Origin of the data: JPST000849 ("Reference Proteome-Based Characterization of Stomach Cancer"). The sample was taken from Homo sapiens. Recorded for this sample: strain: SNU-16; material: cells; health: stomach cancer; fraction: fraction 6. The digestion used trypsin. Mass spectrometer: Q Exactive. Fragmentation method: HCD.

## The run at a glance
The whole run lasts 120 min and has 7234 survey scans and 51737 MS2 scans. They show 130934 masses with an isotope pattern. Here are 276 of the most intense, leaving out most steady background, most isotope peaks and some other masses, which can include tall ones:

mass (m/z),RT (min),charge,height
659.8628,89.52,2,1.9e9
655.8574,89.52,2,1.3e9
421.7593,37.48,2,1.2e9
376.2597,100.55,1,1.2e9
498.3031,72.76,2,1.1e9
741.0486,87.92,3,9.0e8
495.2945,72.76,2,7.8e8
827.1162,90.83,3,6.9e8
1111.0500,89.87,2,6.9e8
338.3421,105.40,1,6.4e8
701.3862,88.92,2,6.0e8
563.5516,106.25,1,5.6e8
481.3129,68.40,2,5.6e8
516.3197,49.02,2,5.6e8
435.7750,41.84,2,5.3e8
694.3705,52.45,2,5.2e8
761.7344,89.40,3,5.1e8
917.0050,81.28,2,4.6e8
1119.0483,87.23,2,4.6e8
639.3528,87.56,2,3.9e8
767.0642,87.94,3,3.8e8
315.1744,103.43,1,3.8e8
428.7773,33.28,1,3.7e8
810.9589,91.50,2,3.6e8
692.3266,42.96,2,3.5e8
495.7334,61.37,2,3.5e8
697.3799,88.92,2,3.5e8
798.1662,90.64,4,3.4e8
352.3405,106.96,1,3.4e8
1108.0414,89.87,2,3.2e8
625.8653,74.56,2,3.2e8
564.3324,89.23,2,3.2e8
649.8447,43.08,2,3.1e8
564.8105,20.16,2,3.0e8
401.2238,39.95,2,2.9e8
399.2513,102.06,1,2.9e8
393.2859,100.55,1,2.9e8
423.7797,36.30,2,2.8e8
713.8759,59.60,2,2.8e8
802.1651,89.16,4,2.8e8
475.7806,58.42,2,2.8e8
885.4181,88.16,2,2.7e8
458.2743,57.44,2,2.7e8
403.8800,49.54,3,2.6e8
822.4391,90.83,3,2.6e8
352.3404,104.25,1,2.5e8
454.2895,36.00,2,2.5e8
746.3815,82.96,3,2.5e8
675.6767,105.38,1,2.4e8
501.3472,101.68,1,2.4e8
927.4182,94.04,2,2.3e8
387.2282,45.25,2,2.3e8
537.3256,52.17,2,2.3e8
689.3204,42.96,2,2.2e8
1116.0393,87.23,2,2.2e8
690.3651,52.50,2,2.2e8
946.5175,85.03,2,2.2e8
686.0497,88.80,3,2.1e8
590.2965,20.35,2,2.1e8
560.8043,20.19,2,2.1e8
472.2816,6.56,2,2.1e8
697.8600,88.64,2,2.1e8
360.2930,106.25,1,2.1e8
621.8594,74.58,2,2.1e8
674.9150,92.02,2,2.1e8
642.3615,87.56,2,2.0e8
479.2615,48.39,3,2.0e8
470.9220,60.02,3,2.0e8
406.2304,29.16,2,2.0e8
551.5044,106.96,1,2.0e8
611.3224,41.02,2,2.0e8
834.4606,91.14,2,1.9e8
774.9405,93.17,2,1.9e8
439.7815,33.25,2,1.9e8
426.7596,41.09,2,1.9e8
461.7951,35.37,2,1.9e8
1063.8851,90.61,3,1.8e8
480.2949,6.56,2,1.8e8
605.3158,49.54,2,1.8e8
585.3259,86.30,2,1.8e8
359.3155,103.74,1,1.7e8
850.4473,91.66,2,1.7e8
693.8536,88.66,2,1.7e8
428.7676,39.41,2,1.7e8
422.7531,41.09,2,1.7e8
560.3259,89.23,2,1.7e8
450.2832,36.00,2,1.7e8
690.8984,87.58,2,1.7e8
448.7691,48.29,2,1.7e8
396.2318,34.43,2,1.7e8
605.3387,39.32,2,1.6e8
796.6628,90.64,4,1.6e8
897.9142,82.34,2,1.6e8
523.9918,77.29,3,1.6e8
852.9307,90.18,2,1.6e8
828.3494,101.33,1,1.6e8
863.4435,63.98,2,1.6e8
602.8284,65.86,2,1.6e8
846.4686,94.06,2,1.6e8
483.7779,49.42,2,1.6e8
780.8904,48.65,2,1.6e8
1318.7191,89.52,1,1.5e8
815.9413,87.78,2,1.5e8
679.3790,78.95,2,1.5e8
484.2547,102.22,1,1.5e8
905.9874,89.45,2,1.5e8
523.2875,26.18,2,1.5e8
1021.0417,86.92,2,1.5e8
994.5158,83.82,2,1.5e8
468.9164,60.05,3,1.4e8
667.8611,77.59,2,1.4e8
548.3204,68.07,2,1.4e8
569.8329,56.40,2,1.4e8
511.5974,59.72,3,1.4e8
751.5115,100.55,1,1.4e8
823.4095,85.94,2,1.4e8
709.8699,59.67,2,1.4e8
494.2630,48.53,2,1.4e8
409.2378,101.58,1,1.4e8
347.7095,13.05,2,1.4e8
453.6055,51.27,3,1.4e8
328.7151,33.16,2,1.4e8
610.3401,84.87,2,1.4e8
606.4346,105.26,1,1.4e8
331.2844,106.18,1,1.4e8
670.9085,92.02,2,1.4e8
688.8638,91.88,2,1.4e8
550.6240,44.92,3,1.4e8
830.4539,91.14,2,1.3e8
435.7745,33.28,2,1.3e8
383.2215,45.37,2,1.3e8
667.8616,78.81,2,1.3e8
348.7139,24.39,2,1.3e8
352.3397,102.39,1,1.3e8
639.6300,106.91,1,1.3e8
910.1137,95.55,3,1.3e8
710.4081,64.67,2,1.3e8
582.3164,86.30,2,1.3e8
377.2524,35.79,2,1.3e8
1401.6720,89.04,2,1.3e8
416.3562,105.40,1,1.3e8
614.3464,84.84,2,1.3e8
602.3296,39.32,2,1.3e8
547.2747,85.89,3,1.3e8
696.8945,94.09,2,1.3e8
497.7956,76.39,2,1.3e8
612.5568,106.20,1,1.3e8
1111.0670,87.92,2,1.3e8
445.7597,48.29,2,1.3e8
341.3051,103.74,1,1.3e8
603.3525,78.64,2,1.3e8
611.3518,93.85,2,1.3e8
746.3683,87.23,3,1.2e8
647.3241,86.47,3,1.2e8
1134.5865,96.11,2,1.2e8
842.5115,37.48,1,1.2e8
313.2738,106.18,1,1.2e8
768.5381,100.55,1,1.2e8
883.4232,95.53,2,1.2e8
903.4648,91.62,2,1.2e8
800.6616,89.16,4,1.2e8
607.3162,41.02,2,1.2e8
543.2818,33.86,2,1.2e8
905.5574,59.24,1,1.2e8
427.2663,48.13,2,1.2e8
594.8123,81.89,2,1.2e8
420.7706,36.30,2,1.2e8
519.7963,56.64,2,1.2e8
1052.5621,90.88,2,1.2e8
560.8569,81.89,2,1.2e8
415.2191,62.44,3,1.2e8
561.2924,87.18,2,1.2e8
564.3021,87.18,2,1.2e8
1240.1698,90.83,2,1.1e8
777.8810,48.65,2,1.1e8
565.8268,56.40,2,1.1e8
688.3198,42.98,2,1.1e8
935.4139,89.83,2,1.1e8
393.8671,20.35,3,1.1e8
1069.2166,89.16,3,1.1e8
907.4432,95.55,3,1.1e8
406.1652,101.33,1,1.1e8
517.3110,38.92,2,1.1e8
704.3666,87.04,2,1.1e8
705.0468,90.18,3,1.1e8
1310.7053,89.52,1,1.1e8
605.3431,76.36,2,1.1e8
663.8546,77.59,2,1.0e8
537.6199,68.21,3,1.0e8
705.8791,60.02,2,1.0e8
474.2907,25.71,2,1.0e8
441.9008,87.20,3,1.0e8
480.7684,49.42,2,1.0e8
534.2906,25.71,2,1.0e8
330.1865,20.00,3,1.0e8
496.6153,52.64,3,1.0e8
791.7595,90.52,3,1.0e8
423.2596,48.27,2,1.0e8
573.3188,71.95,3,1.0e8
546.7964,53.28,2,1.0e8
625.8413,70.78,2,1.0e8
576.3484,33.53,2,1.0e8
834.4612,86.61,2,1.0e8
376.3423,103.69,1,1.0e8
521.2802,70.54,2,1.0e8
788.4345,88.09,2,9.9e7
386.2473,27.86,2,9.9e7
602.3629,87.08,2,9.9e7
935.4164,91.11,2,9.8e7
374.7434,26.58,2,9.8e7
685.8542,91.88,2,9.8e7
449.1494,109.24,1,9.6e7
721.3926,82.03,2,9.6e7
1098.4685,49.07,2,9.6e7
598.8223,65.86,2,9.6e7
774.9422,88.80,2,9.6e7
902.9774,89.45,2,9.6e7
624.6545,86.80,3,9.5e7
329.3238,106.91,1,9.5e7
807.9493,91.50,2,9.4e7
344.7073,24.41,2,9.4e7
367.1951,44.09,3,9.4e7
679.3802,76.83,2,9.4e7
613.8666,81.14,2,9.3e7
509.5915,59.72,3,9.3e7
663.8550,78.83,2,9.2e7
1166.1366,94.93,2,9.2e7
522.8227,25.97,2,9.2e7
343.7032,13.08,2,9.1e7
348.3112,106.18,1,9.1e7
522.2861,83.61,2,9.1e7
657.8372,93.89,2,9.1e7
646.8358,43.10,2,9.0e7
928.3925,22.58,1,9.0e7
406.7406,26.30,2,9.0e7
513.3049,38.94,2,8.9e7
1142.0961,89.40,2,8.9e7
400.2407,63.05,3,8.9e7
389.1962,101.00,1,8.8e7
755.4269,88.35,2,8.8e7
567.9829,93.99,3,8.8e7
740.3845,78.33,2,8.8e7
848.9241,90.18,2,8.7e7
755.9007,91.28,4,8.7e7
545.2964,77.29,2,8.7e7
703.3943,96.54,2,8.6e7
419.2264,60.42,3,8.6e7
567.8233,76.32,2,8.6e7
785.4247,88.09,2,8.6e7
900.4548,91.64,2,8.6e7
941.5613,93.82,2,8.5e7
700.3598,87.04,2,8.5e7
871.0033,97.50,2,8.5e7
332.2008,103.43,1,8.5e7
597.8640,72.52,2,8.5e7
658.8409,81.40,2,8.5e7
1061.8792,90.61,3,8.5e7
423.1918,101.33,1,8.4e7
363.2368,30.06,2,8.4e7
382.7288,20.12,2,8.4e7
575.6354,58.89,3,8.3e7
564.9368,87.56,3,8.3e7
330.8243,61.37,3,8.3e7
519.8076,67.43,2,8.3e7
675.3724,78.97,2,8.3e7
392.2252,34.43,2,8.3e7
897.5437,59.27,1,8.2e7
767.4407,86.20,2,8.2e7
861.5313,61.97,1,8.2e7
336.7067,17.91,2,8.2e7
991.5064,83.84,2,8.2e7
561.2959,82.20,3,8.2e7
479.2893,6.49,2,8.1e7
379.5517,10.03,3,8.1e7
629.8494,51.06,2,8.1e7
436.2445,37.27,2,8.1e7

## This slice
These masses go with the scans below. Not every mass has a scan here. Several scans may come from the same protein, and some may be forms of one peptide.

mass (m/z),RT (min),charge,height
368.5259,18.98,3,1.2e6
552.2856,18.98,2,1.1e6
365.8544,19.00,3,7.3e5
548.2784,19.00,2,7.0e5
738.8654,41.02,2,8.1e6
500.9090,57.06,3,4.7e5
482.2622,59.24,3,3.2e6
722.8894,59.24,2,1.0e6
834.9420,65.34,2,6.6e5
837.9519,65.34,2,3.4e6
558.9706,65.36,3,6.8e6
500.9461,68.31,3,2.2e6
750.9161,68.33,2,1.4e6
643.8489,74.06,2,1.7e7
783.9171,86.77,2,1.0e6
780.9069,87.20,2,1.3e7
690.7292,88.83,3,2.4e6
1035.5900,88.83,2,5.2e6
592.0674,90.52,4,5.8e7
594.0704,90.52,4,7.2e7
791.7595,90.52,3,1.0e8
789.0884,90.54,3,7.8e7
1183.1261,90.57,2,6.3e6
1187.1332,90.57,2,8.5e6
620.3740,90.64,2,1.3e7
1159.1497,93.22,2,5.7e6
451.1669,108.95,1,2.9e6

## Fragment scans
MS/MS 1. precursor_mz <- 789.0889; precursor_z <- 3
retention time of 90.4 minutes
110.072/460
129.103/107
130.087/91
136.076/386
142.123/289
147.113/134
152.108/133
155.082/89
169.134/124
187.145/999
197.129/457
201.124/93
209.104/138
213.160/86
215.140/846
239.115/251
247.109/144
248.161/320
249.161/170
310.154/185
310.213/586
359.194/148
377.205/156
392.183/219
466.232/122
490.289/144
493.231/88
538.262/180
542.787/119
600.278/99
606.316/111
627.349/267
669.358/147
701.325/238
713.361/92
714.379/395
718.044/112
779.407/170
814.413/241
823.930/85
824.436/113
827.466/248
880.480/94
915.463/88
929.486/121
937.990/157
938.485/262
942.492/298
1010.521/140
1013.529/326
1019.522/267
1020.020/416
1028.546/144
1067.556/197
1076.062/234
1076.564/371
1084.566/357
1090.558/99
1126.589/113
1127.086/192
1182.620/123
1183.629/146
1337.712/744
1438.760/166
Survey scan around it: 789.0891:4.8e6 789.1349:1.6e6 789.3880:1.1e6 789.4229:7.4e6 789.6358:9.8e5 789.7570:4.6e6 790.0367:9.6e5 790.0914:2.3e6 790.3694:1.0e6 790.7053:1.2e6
Peptide: LTLYDIAHTPGVAADLSHIETK (0.99)
Fragment assignments: {"147.113": "y1", "248.161": "y2", "377.205": "y3", "490.289": "y4", "627.349": "y5", "714.379": "y6", "827.466": "y7", "942.492": "y8", "1013.529": "y9", "1084.566": "y10", "542.787": "y10++", "1183.629": "y11", "1337.712": "y13", "669.358": "y13++", "1438.760": "y14", "823.930": "y16++", "880.480": "y17++", "937.990": "y18++", "1019.522": "y19++", "1076.062": "y20++", "1126.589": "y21++", "215.140": "b2", "606.316": "b5", "1028.546": "b9", "1182.620": "b11", "938.485": "b18++", "129.103": "y1-H2O", "130.087": "y1-NH3", "359.194": "y3-H2O", "779.407": "y15-H2O++", "197.129": "b2-H2O", "310.213": "b3-H2O", "929.486": "b18-H2O++", "187.145": "a2", "155.082": "PG internal", "201.124": "LS internal", "209.104": "AH internal", "239.115": "HT internal", "310.154": "AHT internal", "392.183": "LYD internal", "493.231": "TLYD internal", "110.072": "imm(H)", "136.076": "imm(Y)", "824.436": "y16++ iso1", "1020.020": "y19++ iso1", "1076.564": "y20++ iso1", "1127.086": "y21++ iso1"}

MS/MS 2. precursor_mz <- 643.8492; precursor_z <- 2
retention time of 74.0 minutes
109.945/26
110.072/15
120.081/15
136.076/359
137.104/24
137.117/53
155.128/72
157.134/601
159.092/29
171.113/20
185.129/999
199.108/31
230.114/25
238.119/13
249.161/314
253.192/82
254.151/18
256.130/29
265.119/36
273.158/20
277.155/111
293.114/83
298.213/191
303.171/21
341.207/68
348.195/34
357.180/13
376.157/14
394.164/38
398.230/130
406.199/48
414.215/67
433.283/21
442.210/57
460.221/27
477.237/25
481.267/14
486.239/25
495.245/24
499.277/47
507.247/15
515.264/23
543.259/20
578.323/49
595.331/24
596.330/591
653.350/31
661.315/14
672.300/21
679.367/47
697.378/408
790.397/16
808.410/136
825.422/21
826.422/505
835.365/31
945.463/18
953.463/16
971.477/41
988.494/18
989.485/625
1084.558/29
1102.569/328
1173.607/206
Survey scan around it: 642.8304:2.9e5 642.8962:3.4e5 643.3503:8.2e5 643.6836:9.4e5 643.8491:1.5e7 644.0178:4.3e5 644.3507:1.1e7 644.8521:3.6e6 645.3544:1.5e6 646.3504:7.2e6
Peptide: IALYETPTGWK[+8.0142] (0.99)
Fragment assignments: {"155.128": "y1", "341.207": "y2", "398.230": "y3", "499.277": "y4", "596.330": "y5", "697.378": "y6", "826.422": "y7", "989.485": "y8", "495.245": "y8++", "1102.569": "y9", "1173.607": "y10", "185.129": "b2", "298.213": "b3", "137.117": "y1-H2O", "481.267": "y4-H2O", "578.323": "y5-H2O", "679.367": "y6-H2O", "808.410": "y7-H2O", "971.477": "y8-H2O", "486.239": "y8-H2O++", "1084.558": "y9-H2O", "157.134": "a2", "171.113": "TP-CO internal", "199.108": "TP internal", "238.119": "PTG-H2O internal", "249.161": "LY-CO internal", "256.130": "PTG internal", "265.119": "YE-CO internal", "277.155": "LY internal", "293.114": "YE internal", "348.195": "ALY internal", "357.180": "TPTG internal", "394.164": "YET internal", "406.199": "LYE internal", "442.210": "PTGW internal", "477.237": "ALYE internal", "507.247": "LYET internal", "136.076": "imm(Y)", "159.092": "imm(W)"}

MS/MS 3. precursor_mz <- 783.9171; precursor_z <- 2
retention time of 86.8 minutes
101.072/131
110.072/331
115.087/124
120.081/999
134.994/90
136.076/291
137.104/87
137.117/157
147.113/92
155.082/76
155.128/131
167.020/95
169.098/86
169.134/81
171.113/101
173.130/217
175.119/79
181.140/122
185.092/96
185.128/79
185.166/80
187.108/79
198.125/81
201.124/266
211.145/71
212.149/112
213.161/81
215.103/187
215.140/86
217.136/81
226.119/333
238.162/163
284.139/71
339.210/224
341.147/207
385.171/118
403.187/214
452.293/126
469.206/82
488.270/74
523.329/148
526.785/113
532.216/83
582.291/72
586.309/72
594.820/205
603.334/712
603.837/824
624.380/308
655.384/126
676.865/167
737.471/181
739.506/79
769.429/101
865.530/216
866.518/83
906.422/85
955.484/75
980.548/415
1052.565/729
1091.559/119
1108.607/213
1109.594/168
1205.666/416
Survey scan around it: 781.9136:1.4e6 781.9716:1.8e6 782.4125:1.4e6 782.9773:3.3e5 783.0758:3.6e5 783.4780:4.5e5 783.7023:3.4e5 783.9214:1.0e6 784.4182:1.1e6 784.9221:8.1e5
Peptide: VDFPQDQLTALTGR[+6.0201] (0.99)
Fragment assignments: {"181.140": "y1", "238.162": "y2", "339.210": "y3", "452.293": "y4", "523.329": "y5", "624.380": "y6", "737.471": "y7", "865.530": "y8", "980.548": "y9", "1108.607": "y10", "1205.666": "y11", "603.334": "y11++", "676.865": "y12++", "215.103": "b2", "594.820": "y11-NH3++", "187.108": "a2", "185.128": "AL internal", "198.125": "PQ-CO internal", "215.140": "LT internal", "226.119": "PQ internal", "341.147": "PQD internal", "469.206": "PQDQ internal", "582.291": "PQDQL internal", "101.072": "imm(Q)", "120.081": "imm(F)", "603.837": "y11++ iso1"}

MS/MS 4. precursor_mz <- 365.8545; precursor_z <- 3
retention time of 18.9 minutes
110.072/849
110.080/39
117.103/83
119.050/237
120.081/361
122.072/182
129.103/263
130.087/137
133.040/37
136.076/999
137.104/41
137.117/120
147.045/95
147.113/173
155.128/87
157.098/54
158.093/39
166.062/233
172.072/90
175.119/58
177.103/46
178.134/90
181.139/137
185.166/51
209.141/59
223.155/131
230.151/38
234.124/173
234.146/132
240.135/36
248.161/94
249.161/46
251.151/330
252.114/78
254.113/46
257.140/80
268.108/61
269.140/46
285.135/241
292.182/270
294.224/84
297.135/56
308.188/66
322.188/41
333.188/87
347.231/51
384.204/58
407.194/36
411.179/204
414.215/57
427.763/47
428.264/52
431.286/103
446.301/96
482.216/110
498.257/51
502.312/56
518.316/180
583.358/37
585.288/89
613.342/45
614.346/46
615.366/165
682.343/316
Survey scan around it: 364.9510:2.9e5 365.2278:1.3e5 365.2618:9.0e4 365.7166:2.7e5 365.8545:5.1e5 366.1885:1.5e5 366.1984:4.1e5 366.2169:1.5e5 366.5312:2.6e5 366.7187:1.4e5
Peptide: YLHPSSYTK (0.99)
Fragment assignments: {"147.113": "y1", "248.161": "y2", "498.257": "y4", "585.288": "y5", "682.343": "y6", "414.215": "b3", "129.103": "y1-H2O", "130.087": "y1-NH3", "230.151": "y2-H2O", "249.161": "a2", "110.072": "imm(H)", "136.076": "imm(Y)"}

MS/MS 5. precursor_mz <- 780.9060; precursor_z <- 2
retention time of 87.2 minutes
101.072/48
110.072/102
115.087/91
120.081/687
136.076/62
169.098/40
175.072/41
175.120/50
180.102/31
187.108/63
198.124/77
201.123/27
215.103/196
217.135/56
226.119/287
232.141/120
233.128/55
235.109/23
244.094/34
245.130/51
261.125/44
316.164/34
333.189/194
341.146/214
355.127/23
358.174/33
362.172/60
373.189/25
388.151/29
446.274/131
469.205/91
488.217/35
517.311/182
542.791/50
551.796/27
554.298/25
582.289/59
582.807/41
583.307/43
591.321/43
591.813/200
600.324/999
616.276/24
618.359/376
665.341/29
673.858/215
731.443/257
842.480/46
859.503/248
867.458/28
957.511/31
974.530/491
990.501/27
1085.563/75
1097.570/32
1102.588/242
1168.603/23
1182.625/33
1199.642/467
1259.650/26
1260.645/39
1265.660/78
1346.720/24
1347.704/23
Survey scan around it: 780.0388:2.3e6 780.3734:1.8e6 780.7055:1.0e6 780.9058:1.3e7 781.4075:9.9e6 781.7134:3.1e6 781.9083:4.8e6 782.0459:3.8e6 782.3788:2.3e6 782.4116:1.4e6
Relative to scan 3, this peptide measures about 6.02 Da lighter. Recurring here: that scan's b2. Moved by the same mass: scan 3's y1 to 175.120, y2 to 232.141, y3 to 333.189, y4 to 446.274, y5 to 517.311.
Peptide: VDFPQDQLTALTGR (0.99)
Fragment assignments: {"175.120": "y1", "232.141": "y2", "333.189": "y3", "446.274": "y4", "517.311": "y5", "618.359": "y6", "731.443": "y7", "859.503": "y8", "974.530": "y9", "1102.588": "y10", "551.796": "y10++", "1199.642": "y11", "600.324": "y11++", "1346.720": "y12", "673.858": "y12++", "215.103": "b2", "362.172": "b3", "316.164": "y3-NH3", "842.480": "y8-NH3", "957.511": "y9-NH3", "1085.563": "y10-NH3", "542.791": "y10-H2O++", "1182.625": "y11-NH3", "591.321": "y11-H2O++", "591.813": "y11-NH3++", "665.341": "y12-NH3++", "187.108": "a2", "198.124": "PQ-CO internal", "217.135": "FP-CO internal", "226.119": "PQ internal", "244.094": "QD internal", "245.130": "FP internal", "341.146": "PQD internal", "373.189": "FPQ internal", "469.205": "PQDQ internal", "488.217": "DFPQ internal", "582.289": "PQDQL internal", "101.072": "imm(Q)", "120.081": "imm(F)"}

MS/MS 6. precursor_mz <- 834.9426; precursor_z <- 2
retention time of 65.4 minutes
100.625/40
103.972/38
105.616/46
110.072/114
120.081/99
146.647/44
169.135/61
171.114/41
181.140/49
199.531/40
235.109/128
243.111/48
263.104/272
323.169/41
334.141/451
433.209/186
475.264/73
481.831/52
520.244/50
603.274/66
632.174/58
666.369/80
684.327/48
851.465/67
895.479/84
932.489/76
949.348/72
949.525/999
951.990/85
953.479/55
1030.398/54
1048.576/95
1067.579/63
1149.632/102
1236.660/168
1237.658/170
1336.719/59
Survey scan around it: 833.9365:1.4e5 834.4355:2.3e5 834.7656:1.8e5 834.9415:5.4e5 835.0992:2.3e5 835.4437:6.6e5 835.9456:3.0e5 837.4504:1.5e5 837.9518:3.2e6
Peptide: DFAVSTVPVSGPSHLR (0.90)
Fragment assignments: {"666.369": "y6", "949.525": "y9", "475.264": "y9++", "1048.576": "y10", "1149.632": "y11", "1236.660": "y12", "263.104": "b2", "334.141": "b3", "433.209": "b4", "520.244": "b5", "932.489": "y9-NH3", "603.274": "b6-H2O", "235.109": "a2", "171.114": "AV internal", "110.072": "imm(H)", "120.081": "imm(F)", "1237.658": "y12 iso1"}

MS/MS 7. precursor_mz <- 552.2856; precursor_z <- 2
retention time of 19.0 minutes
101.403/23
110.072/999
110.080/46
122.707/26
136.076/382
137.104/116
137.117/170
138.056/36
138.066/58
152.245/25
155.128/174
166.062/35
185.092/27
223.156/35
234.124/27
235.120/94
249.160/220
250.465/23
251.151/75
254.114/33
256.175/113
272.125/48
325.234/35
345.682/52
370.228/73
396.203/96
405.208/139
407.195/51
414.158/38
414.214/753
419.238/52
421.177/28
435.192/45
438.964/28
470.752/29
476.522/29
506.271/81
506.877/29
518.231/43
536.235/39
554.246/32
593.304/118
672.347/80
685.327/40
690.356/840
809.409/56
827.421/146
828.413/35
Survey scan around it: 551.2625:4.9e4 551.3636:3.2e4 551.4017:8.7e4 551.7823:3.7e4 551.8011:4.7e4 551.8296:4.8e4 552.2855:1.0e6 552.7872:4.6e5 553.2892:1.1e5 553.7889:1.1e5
Compared with scan 4, the neutral mass is about 8.01 Da heavier. Recurring here: that scan's b3. Shifted by that mass: that scan's y1 to 155.128, y2 to 256.175, y4 to 506.271, y5 to 593.304, y6 to 690.356.
Peptide: YLHPSSYTK[+8.0142] (0.99)
Fragment assignments: {"155.128": "y1", "256.175": "y2", "419.238": "y3", "506.271": "y4", "593.304": "y5", "690.356": "y6", "345.682": "y6++", "827.421": "y7", "470.752": "y8++", "414.214": "b3", "685.327": "b6", "137.117": "y1-H2O", "672.347": "y6-H2O", "809.409": "y7-H2O", "405.208": "y7-H2O++", "396.203": "b3-H2O", "249.160": "a2", "185.092": "PS internal", "223.156": "LH-CO internal", "235.120": "HP internal", "251.151": "LH internal", "254.114": "PSS-H2O internal", "272.125": "PSS internal", "435.192": "PSSY internal", "536.235": "PSSYT internal", "110.072": "imm(H)", "136.076": "imm(Y)"}

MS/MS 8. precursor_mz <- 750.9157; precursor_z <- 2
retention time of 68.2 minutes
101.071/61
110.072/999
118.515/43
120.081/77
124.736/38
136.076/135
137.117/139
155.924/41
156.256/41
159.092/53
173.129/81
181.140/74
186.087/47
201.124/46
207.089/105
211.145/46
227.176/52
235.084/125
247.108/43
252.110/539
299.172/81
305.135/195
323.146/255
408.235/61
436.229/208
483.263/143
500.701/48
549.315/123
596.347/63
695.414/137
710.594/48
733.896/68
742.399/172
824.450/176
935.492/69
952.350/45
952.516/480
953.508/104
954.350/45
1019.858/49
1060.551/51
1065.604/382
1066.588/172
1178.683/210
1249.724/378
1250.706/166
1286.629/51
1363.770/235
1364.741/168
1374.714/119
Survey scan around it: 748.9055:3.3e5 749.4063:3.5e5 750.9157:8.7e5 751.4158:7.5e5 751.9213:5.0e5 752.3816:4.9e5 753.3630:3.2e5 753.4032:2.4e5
Peptide: HNALIQEVISQSR[+6.0201] (0.99)
Fragment assignments: {"181.140": "y1", "483.263": "y4", "596.347": "y5", "695.414": "y6", "824.450": "y7", "952.516": "y8", "1065.604": "y9", "1178.683": "y10", "1249.724": "y11", "1363.770": "y12", "252.110": "b2", "323.146": "b3", "436.229": "b4", "549.315": "b5", "935.492": "y8-NH3", "235.084": "b2-NH3", "305.135": "b3-H2O", "408.235": "a4", "742.399": "parent-NH3++", "173.129": "IS-CO internal", "186.087": "NA internal", "201.124": "IS internal", "227.176": "LI internal", "299.172": "NAL internal", "101.071": "imm(Q)", "110.072": "imm(H)"}

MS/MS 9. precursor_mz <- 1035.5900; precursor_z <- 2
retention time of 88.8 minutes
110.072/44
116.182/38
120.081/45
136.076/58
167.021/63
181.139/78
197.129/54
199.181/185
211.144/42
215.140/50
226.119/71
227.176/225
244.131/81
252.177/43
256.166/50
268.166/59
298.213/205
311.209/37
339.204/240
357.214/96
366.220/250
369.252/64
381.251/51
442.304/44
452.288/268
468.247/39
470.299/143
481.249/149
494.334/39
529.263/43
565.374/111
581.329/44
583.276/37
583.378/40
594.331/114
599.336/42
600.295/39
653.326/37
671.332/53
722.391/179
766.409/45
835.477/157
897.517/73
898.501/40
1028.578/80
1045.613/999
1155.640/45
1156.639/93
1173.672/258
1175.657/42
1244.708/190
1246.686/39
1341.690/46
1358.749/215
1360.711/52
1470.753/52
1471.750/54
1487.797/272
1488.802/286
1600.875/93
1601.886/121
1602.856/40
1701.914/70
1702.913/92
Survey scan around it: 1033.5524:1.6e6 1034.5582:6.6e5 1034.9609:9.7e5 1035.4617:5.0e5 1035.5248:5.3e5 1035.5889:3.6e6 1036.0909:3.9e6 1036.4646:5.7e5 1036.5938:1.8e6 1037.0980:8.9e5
Peptide: IIAATIENAQPILQIDNAR[+6.0201] (0.99)
Fragment assignments: {"181.139": "y1", "252.177": "y2", "366.220": "y3", "481.249": "y4", "594.331": "y5", "722.391": "y6", "835.477": "y7", "1045.613": "y9", "1173.672": "y10", "1244.708": "y11", "1358.749": "y12", "1487.797": "y13", "1600.875": "y14", "1701.914": "y15", "227.176": "b2", "298.213": "b3", "369.252": "b4", "470.299": "b5", "583.378": "b6", "1028.578": "y9-NH3", "1156.639": "y10-NH3", "452.288": "b5-H2O", "565.374": "b6-H2O", "199.181": "a2", "442.304": "a5", "197.129": "TI-H2O internal", "211.144": "PI internal", "215.140": "TI internal", "226.119": "QP internal", "244.131": "AAT internal", "256.166": "IAA internal", "339.204": "QPI internal", "357.214": "IAAT internal", "1488.802": "y13 iso1", "1601.886": "y14 iso1", "1702.913": "y15 iso1"}

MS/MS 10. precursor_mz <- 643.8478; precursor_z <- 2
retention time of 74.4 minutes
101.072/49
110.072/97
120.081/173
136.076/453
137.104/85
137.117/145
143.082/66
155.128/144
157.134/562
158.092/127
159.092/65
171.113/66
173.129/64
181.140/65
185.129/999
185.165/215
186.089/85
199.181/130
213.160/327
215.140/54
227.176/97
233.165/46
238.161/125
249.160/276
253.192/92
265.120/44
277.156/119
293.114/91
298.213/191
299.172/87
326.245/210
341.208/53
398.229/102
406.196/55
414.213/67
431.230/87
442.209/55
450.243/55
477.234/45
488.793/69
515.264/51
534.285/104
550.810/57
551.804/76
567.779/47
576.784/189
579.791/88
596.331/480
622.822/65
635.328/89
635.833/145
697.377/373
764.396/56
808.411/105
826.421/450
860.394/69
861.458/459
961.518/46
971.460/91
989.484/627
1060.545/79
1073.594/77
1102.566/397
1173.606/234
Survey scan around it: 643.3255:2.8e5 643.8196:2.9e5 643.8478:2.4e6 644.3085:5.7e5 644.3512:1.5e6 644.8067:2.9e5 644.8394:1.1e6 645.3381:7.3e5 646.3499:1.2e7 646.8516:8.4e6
Same precursor as scan 2 and at about the same time. Shared peaks include scan 2's y2, y3, y5, y6, y7, y8, y9 and y10.
Peptide: IALYETPTGWK[+8.0142] (0.99)
Fragment assignments: {"155.128": "y1", "341.208": "y2", "398.229": "y3", "596.331": "y5", "697.377": "y6", "826.421": "y7", "989.484": "y8", "1102.566": "y9", "1173.606": "y10", "185.129": "b2", "298.213": "b3", "137.117": "y1-H2O", "808.411": "y7-H2O", "157.134": "a2", "249.160": "LY-CO internal", "265.120": "YE-CO internal", "277.156": "LY internal", "293.114": "YE internal", "406.196": "LYE internal", "442.209": "PTGW internal", "477.234": "ALYE internal", "136.076": "imm(Y)", "159.092": "imm(W)"}

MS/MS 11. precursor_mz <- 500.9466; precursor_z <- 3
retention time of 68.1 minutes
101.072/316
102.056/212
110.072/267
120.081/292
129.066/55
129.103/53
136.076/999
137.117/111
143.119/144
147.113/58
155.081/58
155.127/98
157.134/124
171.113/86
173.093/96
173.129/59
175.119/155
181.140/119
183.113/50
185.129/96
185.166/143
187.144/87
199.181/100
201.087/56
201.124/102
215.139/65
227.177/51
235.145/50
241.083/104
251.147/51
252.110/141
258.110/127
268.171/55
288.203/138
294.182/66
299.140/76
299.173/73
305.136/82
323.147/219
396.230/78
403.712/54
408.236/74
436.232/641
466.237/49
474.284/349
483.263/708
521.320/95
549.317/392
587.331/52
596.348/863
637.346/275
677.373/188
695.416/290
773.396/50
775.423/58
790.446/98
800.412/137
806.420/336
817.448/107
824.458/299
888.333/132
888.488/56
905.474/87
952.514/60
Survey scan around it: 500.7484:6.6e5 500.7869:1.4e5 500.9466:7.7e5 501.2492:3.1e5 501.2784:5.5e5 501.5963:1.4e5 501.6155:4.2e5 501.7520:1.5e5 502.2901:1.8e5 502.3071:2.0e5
The same neutral mass as scan 8, in a different charge state and at about the same time. Shared peaks include that scan's b4, b5, y1, y4, y5, y6, y7 and y8.
Peptide: HNALIQEVISQSR[+6.0201] (0.99)
Fragment assignments: {"181.140": "y1", "268.171": "y2", "396.230": "y3", "483.263": "y4", "596.348": "y5", "695.416": "y6", "824.458": "y7", "952.514": "y8", "252.110": "b2", "323.147": "b3", "436.232": "b4", "549.317": "b5", "677.373": "b6", "806.420": "b7", "403.712": "b7++", "251.147": "y2-NH3", "466.237": "y4-NH3", "305.136": "b3-H2O", "408.236": "a4", "521.320": "a5", "157.134": "AL-CO internal", "173.129": "IS-CO internal", "183.113": "IS-H2O internal", "185.129": "AL internal", "199.181": "LI-CO internal", "201.124": "IS internal", "227.177": "LI internal", "258.110": "QE internal", "299.173": "NAL internal", "101.072": "imm(Q)", "102.056": "imm(E)", "110.072": "imm(H)"}

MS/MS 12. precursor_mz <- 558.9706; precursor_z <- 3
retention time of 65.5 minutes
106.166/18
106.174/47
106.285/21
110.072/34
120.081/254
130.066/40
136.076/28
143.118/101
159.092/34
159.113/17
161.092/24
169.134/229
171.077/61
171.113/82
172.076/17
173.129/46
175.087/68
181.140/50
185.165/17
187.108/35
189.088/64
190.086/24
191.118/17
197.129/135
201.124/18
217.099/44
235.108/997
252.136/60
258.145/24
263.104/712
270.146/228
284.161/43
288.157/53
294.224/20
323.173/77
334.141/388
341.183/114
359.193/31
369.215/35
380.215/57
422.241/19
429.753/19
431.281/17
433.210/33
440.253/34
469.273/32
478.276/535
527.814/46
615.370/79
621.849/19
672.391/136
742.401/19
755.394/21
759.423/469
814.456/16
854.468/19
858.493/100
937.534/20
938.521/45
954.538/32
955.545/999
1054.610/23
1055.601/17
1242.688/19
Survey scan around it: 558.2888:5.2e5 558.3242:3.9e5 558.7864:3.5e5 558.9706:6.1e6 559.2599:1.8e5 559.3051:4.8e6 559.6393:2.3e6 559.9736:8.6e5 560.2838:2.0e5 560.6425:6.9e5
Compared with scan 6, the neutral mass is about 6.02 Da heavier. Recurring here: that scan's b2, b3 and b4. Shifted by that mass, divided by the ion's charge: that scan's y6 to 672.391, y9 to 955.545, y9++ to 478.276, y10 to 1054.610, y12 to 1242.688.
Peptide: DFAVSTVPVSGPSHLR[+6.0201] (0.99)
Fragment assignments: {"181.140": "y1", "294.224": "y2", "431.281": "y3", "615.370": "y5", "672.391": "y6", "759.423": "y7", "380.215": "y7++", "858.493": "y8", "429.753": "y8++", "955.545": "y9", "478.276": "y9++", "1054.610": "y10", "527.814": "y10++", "1242.688": "y12", "621.849": "y12++", "263.104": "b2", "334.141": "b3", "433.210": "b4", "742.401": "y7-NH3", "937.534": "y9-H2O", "938.521": "y9-NH3", "469.273": "y9-H2O++", "235.108": "a2", "143.118": "AV-CO internal", "159.113": "VS-CO internal", "161.092": "ST-CO internal", "169.134": "VP-CO internal", "171.077": "ST-H2O internal", "171.113": "AV internal", "173.129": "TV-CO internal", "187.108": "VS internal", "189.088": "ST internal", "197.129": "VP internal", "201.124": "TV internal", "258.145": "AVS internal", "270.146": "VST-H2O internal", "284.161": "PVS internal", "288.157": "VST internal", "341.183": "PVSG internal", "359.193": "AVST internal", "110.072": "imm(H)", "120.081": "imm(F)"}

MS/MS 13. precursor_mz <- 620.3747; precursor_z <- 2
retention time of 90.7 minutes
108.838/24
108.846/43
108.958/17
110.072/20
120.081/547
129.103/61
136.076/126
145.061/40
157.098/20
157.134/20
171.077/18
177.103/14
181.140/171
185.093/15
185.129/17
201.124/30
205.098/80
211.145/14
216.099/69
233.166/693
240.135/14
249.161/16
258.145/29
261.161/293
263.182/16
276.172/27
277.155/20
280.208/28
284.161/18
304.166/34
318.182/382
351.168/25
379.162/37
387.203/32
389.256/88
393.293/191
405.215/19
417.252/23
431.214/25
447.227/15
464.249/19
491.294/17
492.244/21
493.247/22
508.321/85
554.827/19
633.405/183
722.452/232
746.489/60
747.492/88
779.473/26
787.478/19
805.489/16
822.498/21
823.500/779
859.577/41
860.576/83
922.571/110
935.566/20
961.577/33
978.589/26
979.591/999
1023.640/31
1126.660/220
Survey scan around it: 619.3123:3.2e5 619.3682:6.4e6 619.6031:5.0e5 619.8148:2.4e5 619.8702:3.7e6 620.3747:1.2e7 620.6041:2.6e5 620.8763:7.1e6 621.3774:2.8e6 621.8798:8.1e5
Peptide: IFGVTTLDIVR[+6.0201] (0.99)
Fragment assignments: {"181.140": "y1", "280.208": "y2", "393.293": "y3", "508.321": "y4", "722.452": "y6", "823.500": "y7", "922.571": "y8", "979.591": "y9", "1126.660": "y10", "261.161": "b2", "318.182": "b3", "417.252": "b4", "263.182": "y2-NH3", "491.294": "y4-NH3", "805.489": "y7-H2O", "961.577": "y9-H2O", "554.827": "y10-H2O++", "233.166": "a2", "389.256": "a4", "129.103": "GV-CO internal", "157.098": "GV internal", "177.103": "FG-CO internal", "201.124": "VT internal", "205.098": "FG internal", "240.135": "GVT-H2O internal", "258.145": "GVT internal", "304.166": "FGV internal", "405.215": "FGVT internal", "431.214": "TTLD internal", "120.081": "imm(F)"}

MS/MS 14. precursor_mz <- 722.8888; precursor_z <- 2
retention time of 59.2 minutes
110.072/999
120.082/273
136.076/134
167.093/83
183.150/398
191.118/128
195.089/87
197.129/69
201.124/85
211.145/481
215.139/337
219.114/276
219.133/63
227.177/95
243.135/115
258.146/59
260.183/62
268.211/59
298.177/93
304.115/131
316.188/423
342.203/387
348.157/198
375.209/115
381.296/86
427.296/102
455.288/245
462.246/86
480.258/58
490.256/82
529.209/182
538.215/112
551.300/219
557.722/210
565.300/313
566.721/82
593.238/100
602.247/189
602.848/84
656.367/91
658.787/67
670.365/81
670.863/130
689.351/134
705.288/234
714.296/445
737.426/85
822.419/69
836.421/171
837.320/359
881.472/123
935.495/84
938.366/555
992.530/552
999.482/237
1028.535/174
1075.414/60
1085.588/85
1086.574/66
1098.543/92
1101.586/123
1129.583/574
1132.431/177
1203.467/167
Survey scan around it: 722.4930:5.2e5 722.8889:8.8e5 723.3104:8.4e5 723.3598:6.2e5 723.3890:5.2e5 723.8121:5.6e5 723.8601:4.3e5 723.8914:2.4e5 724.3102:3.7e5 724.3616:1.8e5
Peptide: R[+6.0201]PDLYGNLGHPLS (0.99)
Fragment assignments: {"219.133": "y2", "316.188": "y3", "260.183": "b2", "375.209": "b3", "822.419": "b7", "935.495": "b8", "992.530": "b9", "1129.583": "b10", "565.300": "b10++", "670.365": "b12++", "201.124": "y2-H2O", "298.177": "y3-H2O", "1101.586": "a10", "110.072": "imm(H)", "136.076": "imm(Y)", "670.863": "b12++ iso1"}

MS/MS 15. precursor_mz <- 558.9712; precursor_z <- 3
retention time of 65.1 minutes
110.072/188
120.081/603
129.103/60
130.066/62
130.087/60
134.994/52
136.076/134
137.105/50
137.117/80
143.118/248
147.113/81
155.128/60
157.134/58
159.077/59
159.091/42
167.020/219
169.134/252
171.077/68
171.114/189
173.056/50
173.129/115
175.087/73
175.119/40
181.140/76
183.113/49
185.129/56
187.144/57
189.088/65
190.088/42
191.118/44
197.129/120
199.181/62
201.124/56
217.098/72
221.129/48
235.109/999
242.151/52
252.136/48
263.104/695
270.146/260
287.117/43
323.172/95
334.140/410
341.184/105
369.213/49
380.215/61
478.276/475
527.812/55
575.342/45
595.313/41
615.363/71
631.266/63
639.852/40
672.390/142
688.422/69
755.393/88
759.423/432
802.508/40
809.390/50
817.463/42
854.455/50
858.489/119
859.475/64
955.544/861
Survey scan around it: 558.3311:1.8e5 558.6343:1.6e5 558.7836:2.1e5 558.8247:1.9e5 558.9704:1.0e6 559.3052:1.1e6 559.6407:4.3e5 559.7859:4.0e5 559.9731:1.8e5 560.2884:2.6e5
Same precursor as scan 12 and at about the same time. Shared peaks include that scan's y5, y6, y7, y7++, y8, y9, y9++ and y10++.
Peptide: DFAVSTVPVSGPSHLR[+6.0201] (0.99)
Fragment assignments: {"181.140": "y1", "615.363": "y5", "672.390": "y6", "759.423": "y7", "380.215": "y7++", "858.489": "y8", "955.544": "y9", "478.276": "y9++", "527.812": "y10++", "263.104": "b2", "334.140": "b3", "235.109": "a2", "143.118": "AV-CO internal", "169.134": "VP-CO internal", "171.077": "ST-H2O internal", "171.114": "AV internal", "173.129": "TV-CO internal", "183.113": "TV-H2O internal", "189.088": "ST internal", "197.129": "VP internal", "201.124": "TV internal", "341.184": "PVSG internal", "110.072": "imm(H)", "120.081": "imm(F)"}

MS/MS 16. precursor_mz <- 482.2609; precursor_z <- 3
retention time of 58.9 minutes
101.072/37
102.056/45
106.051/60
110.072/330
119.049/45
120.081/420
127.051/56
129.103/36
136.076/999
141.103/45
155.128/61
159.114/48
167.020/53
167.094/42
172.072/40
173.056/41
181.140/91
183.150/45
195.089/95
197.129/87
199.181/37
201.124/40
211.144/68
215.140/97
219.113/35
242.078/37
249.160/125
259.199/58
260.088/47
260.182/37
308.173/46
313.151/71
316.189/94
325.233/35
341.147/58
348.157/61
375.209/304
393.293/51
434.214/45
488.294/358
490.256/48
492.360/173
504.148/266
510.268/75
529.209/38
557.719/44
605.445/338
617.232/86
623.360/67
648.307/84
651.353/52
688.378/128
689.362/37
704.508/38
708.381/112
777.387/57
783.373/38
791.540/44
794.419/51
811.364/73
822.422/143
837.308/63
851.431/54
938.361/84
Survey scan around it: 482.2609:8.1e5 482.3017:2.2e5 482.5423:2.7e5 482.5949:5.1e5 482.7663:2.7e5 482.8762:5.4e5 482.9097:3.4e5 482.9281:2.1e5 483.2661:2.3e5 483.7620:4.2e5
The same neutral mass as scan 14, at another charge and at about the same time. The peaks in common include scan 14's b2, b3, b7 and y3.
Peptide: R[+6.0201]PDLYGNLGHPLS (0.99)
Fragment assignments: {"106.051": "y1", "316.189": "y3", "510.268": "y5", "623.360": "y6", "794.419": "y8", "260.182": "b2", "375.209": "b3", "488.294": "b4", "651.353": "b5", "708.381": "b6", "822.422": "b7", "201.124": "y2-H2O", "777.387": "y8-NH3", "167.094": "GH-CO internal", "172.072": "GN internal", "183.150": "PL-CO internal", "195.089": "GH internal", "211.144": "PL internal", "308.173": "LGH internal", "110.072": "imm(H)", "136.076": "imm(Y)"}

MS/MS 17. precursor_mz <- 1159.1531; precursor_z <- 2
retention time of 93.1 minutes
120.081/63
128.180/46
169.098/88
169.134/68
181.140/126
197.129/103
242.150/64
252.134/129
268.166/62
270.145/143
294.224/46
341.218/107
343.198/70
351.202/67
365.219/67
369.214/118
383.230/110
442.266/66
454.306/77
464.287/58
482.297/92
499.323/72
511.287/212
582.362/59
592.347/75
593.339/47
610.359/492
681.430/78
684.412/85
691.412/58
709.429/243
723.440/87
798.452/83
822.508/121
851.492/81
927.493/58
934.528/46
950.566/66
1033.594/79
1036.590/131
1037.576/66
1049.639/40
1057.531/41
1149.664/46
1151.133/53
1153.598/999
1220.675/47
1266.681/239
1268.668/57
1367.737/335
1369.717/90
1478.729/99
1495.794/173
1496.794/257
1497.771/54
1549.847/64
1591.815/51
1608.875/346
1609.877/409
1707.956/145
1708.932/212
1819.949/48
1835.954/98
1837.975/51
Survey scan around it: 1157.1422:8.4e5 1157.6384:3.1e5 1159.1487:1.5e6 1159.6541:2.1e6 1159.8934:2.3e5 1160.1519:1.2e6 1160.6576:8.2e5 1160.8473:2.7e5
Peptide: VPATLQVLQTLPEENYQVLR[+6.0201] (0.99)
Fragment assignments: {"181.140": "y1", "294.224": "y2", "684.412": "y5", "798.452": "y6", "927.493": "y7", "1153.598": "y9", "1266.681": "y10", "1367.737": "y11", "1495.794": "y12", "1608.875": "y13", "1707.956": "y14", "197.129": "b2", "268.166": "b3", "369.214": "b4", "482.297": "b5", "610.359": "b6", "709.429": "b7", "822.508": "b8", "950.566": "b9", "351.202": "b4-H2O", "464.287": "b5-H2O", "592.347": "b6-H2O", "593.339": "b6-NH3", "691.412": "b7-H2O", "1033.594": "b10-H2O", "169.134": "a2", "341.218": "a4", "454.306": "a5", "582.362": "a6", "681.430": "a7", "169.098": "PA internal", "242.150": "LQ internal", "252.134": "PAT-H2O internal", "270.145": "PAT internal", "343.198": "TLQ internal", "383.230": "PATL internal", "442.266": "TLQV internal", "511.287": "PATLQ internal", "1496.794": "y12 iso1", "1609.877": "y13 iso1"}

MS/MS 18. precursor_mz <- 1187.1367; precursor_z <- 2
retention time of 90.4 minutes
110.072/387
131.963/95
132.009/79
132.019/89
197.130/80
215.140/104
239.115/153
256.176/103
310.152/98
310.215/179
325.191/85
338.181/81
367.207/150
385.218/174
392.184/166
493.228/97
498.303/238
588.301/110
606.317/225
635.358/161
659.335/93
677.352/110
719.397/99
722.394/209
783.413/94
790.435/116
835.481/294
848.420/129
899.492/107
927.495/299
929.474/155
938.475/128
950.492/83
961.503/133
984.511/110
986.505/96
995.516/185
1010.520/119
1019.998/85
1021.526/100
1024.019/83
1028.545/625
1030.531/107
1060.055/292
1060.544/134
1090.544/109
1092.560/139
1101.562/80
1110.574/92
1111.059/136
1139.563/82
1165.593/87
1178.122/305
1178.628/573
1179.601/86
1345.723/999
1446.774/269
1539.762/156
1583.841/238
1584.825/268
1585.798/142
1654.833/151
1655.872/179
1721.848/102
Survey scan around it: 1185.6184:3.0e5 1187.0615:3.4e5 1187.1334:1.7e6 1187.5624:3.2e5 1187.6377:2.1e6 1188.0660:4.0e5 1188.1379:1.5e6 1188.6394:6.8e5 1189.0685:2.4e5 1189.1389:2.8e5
Compared with scan 1, the neutral mass is about 8.01 Da heavier. The peaks in common include scan 1's b2, b5, b9 and b18++. Moved by the same mass: scan 1's y2 to 256.176, y3 to 385.218, y4 to 498.303, y5 to 635.358, y6 to 722.394.
Peptide: LTLYDIAHTPGVAADLSHIETK[+8.0142] (0.99)
Fragment assignments: {"256.176": "y2", "385.218": "y3", "498.303": "y4", "635.358": "y5", "722.394": "y6", "835.481": "y7", "950.492": "y8", "1021.526": "y9", "1092.560": "y10", "1345.723": "y13", "1446.774": "y14", "1583.841": "y15", "215.140": "b2", "606.317": "b5", "719.397": "b6", "790.435": "b7", "927.495": "b8", "1028.545": "b9", "938.475": "b18++", "367.207": "y3-H2O", "783.413": "y15-H2O++", "197.130": "b2-H2O", "310.215": "b3-H2O", "588.301": "b5-H2O", "1010.520": "b9-H2O", "929.474": "b18-H2O++", "1178.122": "parent-H2O++", "1178.628": "parent-NH3++", "239.115": "HT internal", "310.152": "AHT internal", "338.181": "LSH internal", "392.184": "LYD internal", "493.228": "TLYD internal", "110.072": "imm(H)"}

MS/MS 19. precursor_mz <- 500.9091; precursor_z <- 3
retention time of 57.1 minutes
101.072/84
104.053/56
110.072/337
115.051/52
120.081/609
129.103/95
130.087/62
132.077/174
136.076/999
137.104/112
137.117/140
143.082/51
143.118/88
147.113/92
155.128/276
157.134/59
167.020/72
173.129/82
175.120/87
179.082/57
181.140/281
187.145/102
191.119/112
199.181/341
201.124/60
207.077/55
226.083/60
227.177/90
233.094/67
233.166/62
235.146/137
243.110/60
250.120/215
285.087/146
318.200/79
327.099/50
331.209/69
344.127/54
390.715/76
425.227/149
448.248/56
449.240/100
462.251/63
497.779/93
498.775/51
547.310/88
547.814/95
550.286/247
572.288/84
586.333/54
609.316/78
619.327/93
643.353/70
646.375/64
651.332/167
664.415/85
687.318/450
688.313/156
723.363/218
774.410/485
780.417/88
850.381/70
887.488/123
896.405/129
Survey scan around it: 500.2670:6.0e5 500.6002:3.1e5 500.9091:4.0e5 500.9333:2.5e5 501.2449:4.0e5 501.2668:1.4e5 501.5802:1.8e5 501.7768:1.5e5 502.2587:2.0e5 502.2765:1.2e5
Peptide: R[+6.0201]FDFDYTTMHR[+6.0201] (0.99)
Fragment assignments: {"181.140": "y1", "318.200": "y2", "449.240": "y3", "550.286": "y4", "651.332": "y5", "425.227": "b3", "572.288": "b4", "687.318": "b5", "850.381": "b6", "233.094": "TM internal", "104.053": "imm(M)", "110.072": "imm(H)", "120.081": "imm(F)", "136.076": "imm(Y)"}

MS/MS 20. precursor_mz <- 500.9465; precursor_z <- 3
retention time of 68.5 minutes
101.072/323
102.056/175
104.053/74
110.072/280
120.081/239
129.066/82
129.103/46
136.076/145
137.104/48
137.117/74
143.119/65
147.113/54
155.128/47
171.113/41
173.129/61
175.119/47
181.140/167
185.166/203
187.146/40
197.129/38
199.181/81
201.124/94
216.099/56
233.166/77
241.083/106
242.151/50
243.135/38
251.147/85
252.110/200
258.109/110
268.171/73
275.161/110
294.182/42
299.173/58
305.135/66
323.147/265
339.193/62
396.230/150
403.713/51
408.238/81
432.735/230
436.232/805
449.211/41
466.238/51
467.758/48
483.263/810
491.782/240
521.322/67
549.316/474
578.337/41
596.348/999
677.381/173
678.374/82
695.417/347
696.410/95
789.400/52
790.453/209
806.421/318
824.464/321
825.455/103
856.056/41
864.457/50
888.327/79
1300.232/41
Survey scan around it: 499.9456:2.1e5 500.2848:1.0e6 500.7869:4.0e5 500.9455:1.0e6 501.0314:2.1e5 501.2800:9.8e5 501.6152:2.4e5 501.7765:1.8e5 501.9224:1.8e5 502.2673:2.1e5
Same precursor as scan 11 and at about the same time. The peaks in common include that scan's b7++, y1, y2, y3, y4, y5, y6 and y7.
Peptide: HNALIQEVISQSR[+6.0201] (0.99)
Fragment assignments: {"181.140": "y1", "268.171": "y2", "396.230": "y3", "483.263": "y4", "596.348": "y5", "695.417": "y6", "824.464": "y7", "252.110": "b2", "323.147": "b3", "436.232": "b4", "549.316": "b5", "275.161": "b5++", "677.381": "b6", "339.193": "b6++", "806.421": "b7", "403.713": "b7++", "251.147": "y2-NH3", "466.238": "y4-NH3", "578.337": "y5-H2O", "467.758": "y8-H2O++", "305.135": "b3-H2O", "408.238": "a4", "521.322": "a5", "173.129": "IS-CO internal", "201.124": "IS internal", "216.099": "SQ internal", "242.151": "IQ internal", "258.109": "QE internal", "299.173": "NAL internal", "101.072": "imm(Q)", "102.056": "imm(E)", "110.072": "imm(H)"}

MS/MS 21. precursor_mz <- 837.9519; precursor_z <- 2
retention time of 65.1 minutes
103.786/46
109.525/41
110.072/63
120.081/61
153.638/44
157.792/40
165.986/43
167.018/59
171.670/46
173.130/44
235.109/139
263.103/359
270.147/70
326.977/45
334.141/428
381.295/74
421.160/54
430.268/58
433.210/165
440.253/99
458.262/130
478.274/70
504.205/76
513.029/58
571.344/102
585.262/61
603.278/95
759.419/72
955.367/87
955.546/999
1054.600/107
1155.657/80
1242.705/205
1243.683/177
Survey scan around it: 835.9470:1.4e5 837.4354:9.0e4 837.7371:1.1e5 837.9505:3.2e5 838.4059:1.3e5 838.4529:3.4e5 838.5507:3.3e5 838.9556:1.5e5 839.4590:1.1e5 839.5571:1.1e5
Same neutral mass as scan 12, at another charge and at about the same time. The peaks in common include scan 12's b2, b3, b4, y7, y9, y9++, y10 and y12.
Peptide: DFAVSTVPVSGPSHLR[+6.0201] (0.90)
Fragment assignments: {"759.419": "y7", "955.546": "y9", "478.274": "y9++", "1054.600": "y10", "1155.657": "y11", "1242.705": "y12", "263.103": "b2", "334.141": "b3", "433.210": "b4", "603.278": "b6-H2O", "235.109": "a2", "110.072": "imm(H)", "120.081": "imm(F)"}

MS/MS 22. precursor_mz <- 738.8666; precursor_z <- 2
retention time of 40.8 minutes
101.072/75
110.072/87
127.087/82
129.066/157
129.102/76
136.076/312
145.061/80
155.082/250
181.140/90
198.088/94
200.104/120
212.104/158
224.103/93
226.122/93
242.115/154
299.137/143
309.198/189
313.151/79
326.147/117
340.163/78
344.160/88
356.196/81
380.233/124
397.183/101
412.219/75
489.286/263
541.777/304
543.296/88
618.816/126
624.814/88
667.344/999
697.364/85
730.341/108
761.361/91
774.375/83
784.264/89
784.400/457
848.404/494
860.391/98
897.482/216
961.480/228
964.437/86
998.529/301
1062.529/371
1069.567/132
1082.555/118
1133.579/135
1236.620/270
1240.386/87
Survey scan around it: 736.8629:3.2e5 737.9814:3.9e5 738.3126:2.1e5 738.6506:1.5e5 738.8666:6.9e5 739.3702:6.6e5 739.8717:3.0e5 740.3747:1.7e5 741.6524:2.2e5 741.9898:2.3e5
Peptide: AGAGSATLSM[+15.9949]AYAGAR[+6.0201] (0.99)
Fragment assignments: {"181.140": "y1", "309.198": "y3", "380.233": "y4", "543.296": "y5", "761.361": "y7", "848.404": "y8", "961.480": "y9", "1062.529": "y10", "1133.579": "y11", "129.066": "b2", "200.104": "b3", "344.160": "b5", "784.400": "y8-CH4SO", "1069.567": "y11-CH4SO", "326.147": "b5-H2O", "397.183": "b6-H2O", "101.072": "a2", "730.341": "parent-NH3++", "136.076": "imm(Y)"}

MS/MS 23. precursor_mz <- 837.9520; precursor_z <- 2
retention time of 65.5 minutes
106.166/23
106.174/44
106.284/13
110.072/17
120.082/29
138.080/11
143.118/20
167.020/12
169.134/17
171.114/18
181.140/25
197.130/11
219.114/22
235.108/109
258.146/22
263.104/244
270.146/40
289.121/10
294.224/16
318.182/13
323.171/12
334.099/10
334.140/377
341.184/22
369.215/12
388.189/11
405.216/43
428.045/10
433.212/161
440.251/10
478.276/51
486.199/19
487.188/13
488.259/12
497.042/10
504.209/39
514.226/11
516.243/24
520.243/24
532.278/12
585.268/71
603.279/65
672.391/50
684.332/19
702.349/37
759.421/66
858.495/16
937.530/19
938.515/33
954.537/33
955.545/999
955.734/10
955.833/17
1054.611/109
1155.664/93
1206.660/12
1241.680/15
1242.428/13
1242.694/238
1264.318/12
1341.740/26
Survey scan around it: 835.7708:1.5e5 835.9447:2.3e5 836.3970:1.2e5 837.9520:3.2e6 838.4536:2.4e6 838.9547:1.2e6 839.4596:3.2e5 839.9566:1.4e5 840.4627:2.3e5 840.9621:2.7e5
The same precursor as scan 21 and at about the same time. The peaks in common include that scan's b3, b4, y7, y9, y9++, y10, y11 and y12.
Peptide: DFAVSTVPVSGPSHLR[+6.0201] (0.99)
Fragment assignments: {"181.140": "y1", "294.224": "y2", "672.391": "y6", "759.421": "y7", "858.495": "y8", "955.545": "y9", "478.276": "y9++", "1054.611": "y10", "1155.664": "y11", "1242.694": "y12", "263.104": "b2", "334.140": "b3", "433.212": "b4", "520.243": "b5", "937.530": "y9-H2O", "938.515": "y9-NH3", "603.279": "b6-H2O", "702.349": "b7-H2O", "235.108": "a2", "405.216": "a4", "143.118": "AV-CO internal", "169.134": "VP-CO internal", "171.114": "AV internal", "197.130": "VP internal", "219.114": "FA internal", "258.146": "AVS internal", "318.182": "FAV internal", "341.184": "PVSG internal", "110.072": "imm(H)", "120.082": "imm(F)"}

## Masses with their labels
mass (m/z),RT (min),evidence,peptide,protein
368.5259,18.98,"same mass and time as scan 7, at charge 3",YLHPSSYTK[+8.0142],CUL2
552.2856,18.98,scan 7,YLHPSSYTK[+8.0142],CUL2
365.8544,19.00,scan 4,YLHPSSYTK,CUL2
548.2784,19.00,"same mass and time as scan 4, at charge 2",YLHPSSYTK,CUL2
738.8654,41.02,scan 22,AGAGSATLSM[+15.9949]AYAGAR[+6.0201],MDH2
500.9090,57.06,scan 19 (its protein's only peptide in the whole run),R[+6.0201]FDFDYTTMHR[+6.0201],USP47 (rests on one peptide)
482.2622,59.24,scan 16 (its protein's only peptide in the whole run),R[+6.0201]PDLYGNLGHPLS,NIT1 (rests on one peptide)
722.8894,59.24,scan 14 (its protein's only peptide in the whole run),R[+6.0201]PDLYGNLGHPLS,NIT1 (rests on one peptide)
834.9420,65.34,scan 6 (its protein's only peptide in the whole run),DFAVSTVPVSGPSHLR,DDAH2 (rests on one peptide)
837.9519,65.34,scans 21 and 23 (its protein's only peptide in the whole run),DFAVSTVPVSGPSHLR[+6.0201],DDAH2 (rests on one peptide)
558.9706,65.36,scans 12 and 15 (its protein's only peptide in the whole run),DFAVSTVPVSGPSHLR[+6.0201],DDAH2 (rests on one peptide)
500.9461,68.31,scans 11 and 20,HNALIQEVISQSR[+6.0201],CUL2
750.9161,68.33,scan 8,HNALIQEVISQSR[+6.0201],CUL2
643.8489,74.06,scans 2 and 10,IALYETPTGWK[+8.0142],PGM1
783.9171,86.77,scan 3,VDFPQDQLTALTGR[+6.0201],MDH2
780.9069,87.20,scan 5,VDFPQDQLTALTGR,MDH2
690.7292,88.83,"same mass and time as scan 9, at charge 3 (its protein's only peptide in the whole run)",IIAATIENAQPILQIDNAR[+6.0201],"KRT16 (or a close relative), a contaminant (rests on one peptide)"
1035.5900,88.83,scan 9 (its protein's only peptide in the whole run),IIAATIENAQPILQIDNAR[+6.0201],"KRT16 (or a close relative), a contaminant (rests on one peptide)"
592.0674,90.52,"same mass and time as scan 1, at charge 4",LTLYDIAHTPGVAADLSHIETK,MDH2
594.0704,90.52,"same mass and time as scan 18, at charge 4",LTLYDIAHTPGVAADLSHIETK[+8.0142],MDH2
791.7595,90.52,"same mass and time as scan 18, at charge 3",LTLYDIAHTPGVAADLSHIETK[+8.0142],MDH2
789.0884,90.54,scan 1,LTLYDIAHTPGVAADLSHIETK,MDH2
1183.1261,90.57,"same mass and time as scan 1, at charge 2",LTLYDIAHTPGVAADLSHIETK,MDH2
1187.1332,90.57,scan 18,LTLYDIAHTPGVAADLSHIETK[+8.0142],MDH2
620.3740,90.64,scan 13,IFGVTTLDIVR[+6.0201],MDH2
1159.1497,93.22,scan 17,VPATLQVLQTLPEENYQVLR[+6.0201],ARHGAP1
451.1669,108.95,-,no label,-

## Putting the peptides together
- Scans 1, 3, 5, 13, 18 and 22: 4 peptides of Malate dehydrogenase, mitochondrial (MDH2, P40926). These scans cover residues 53-74, 166-176, 216-229 and 242-257 of its 338 residues.
- Scans 4, 7, 8, 11 and 20: 2 peptides of Cullin-2 (CUL2, Q13617). These scans cover residues 253-261 and 696-708 of its 745 residues.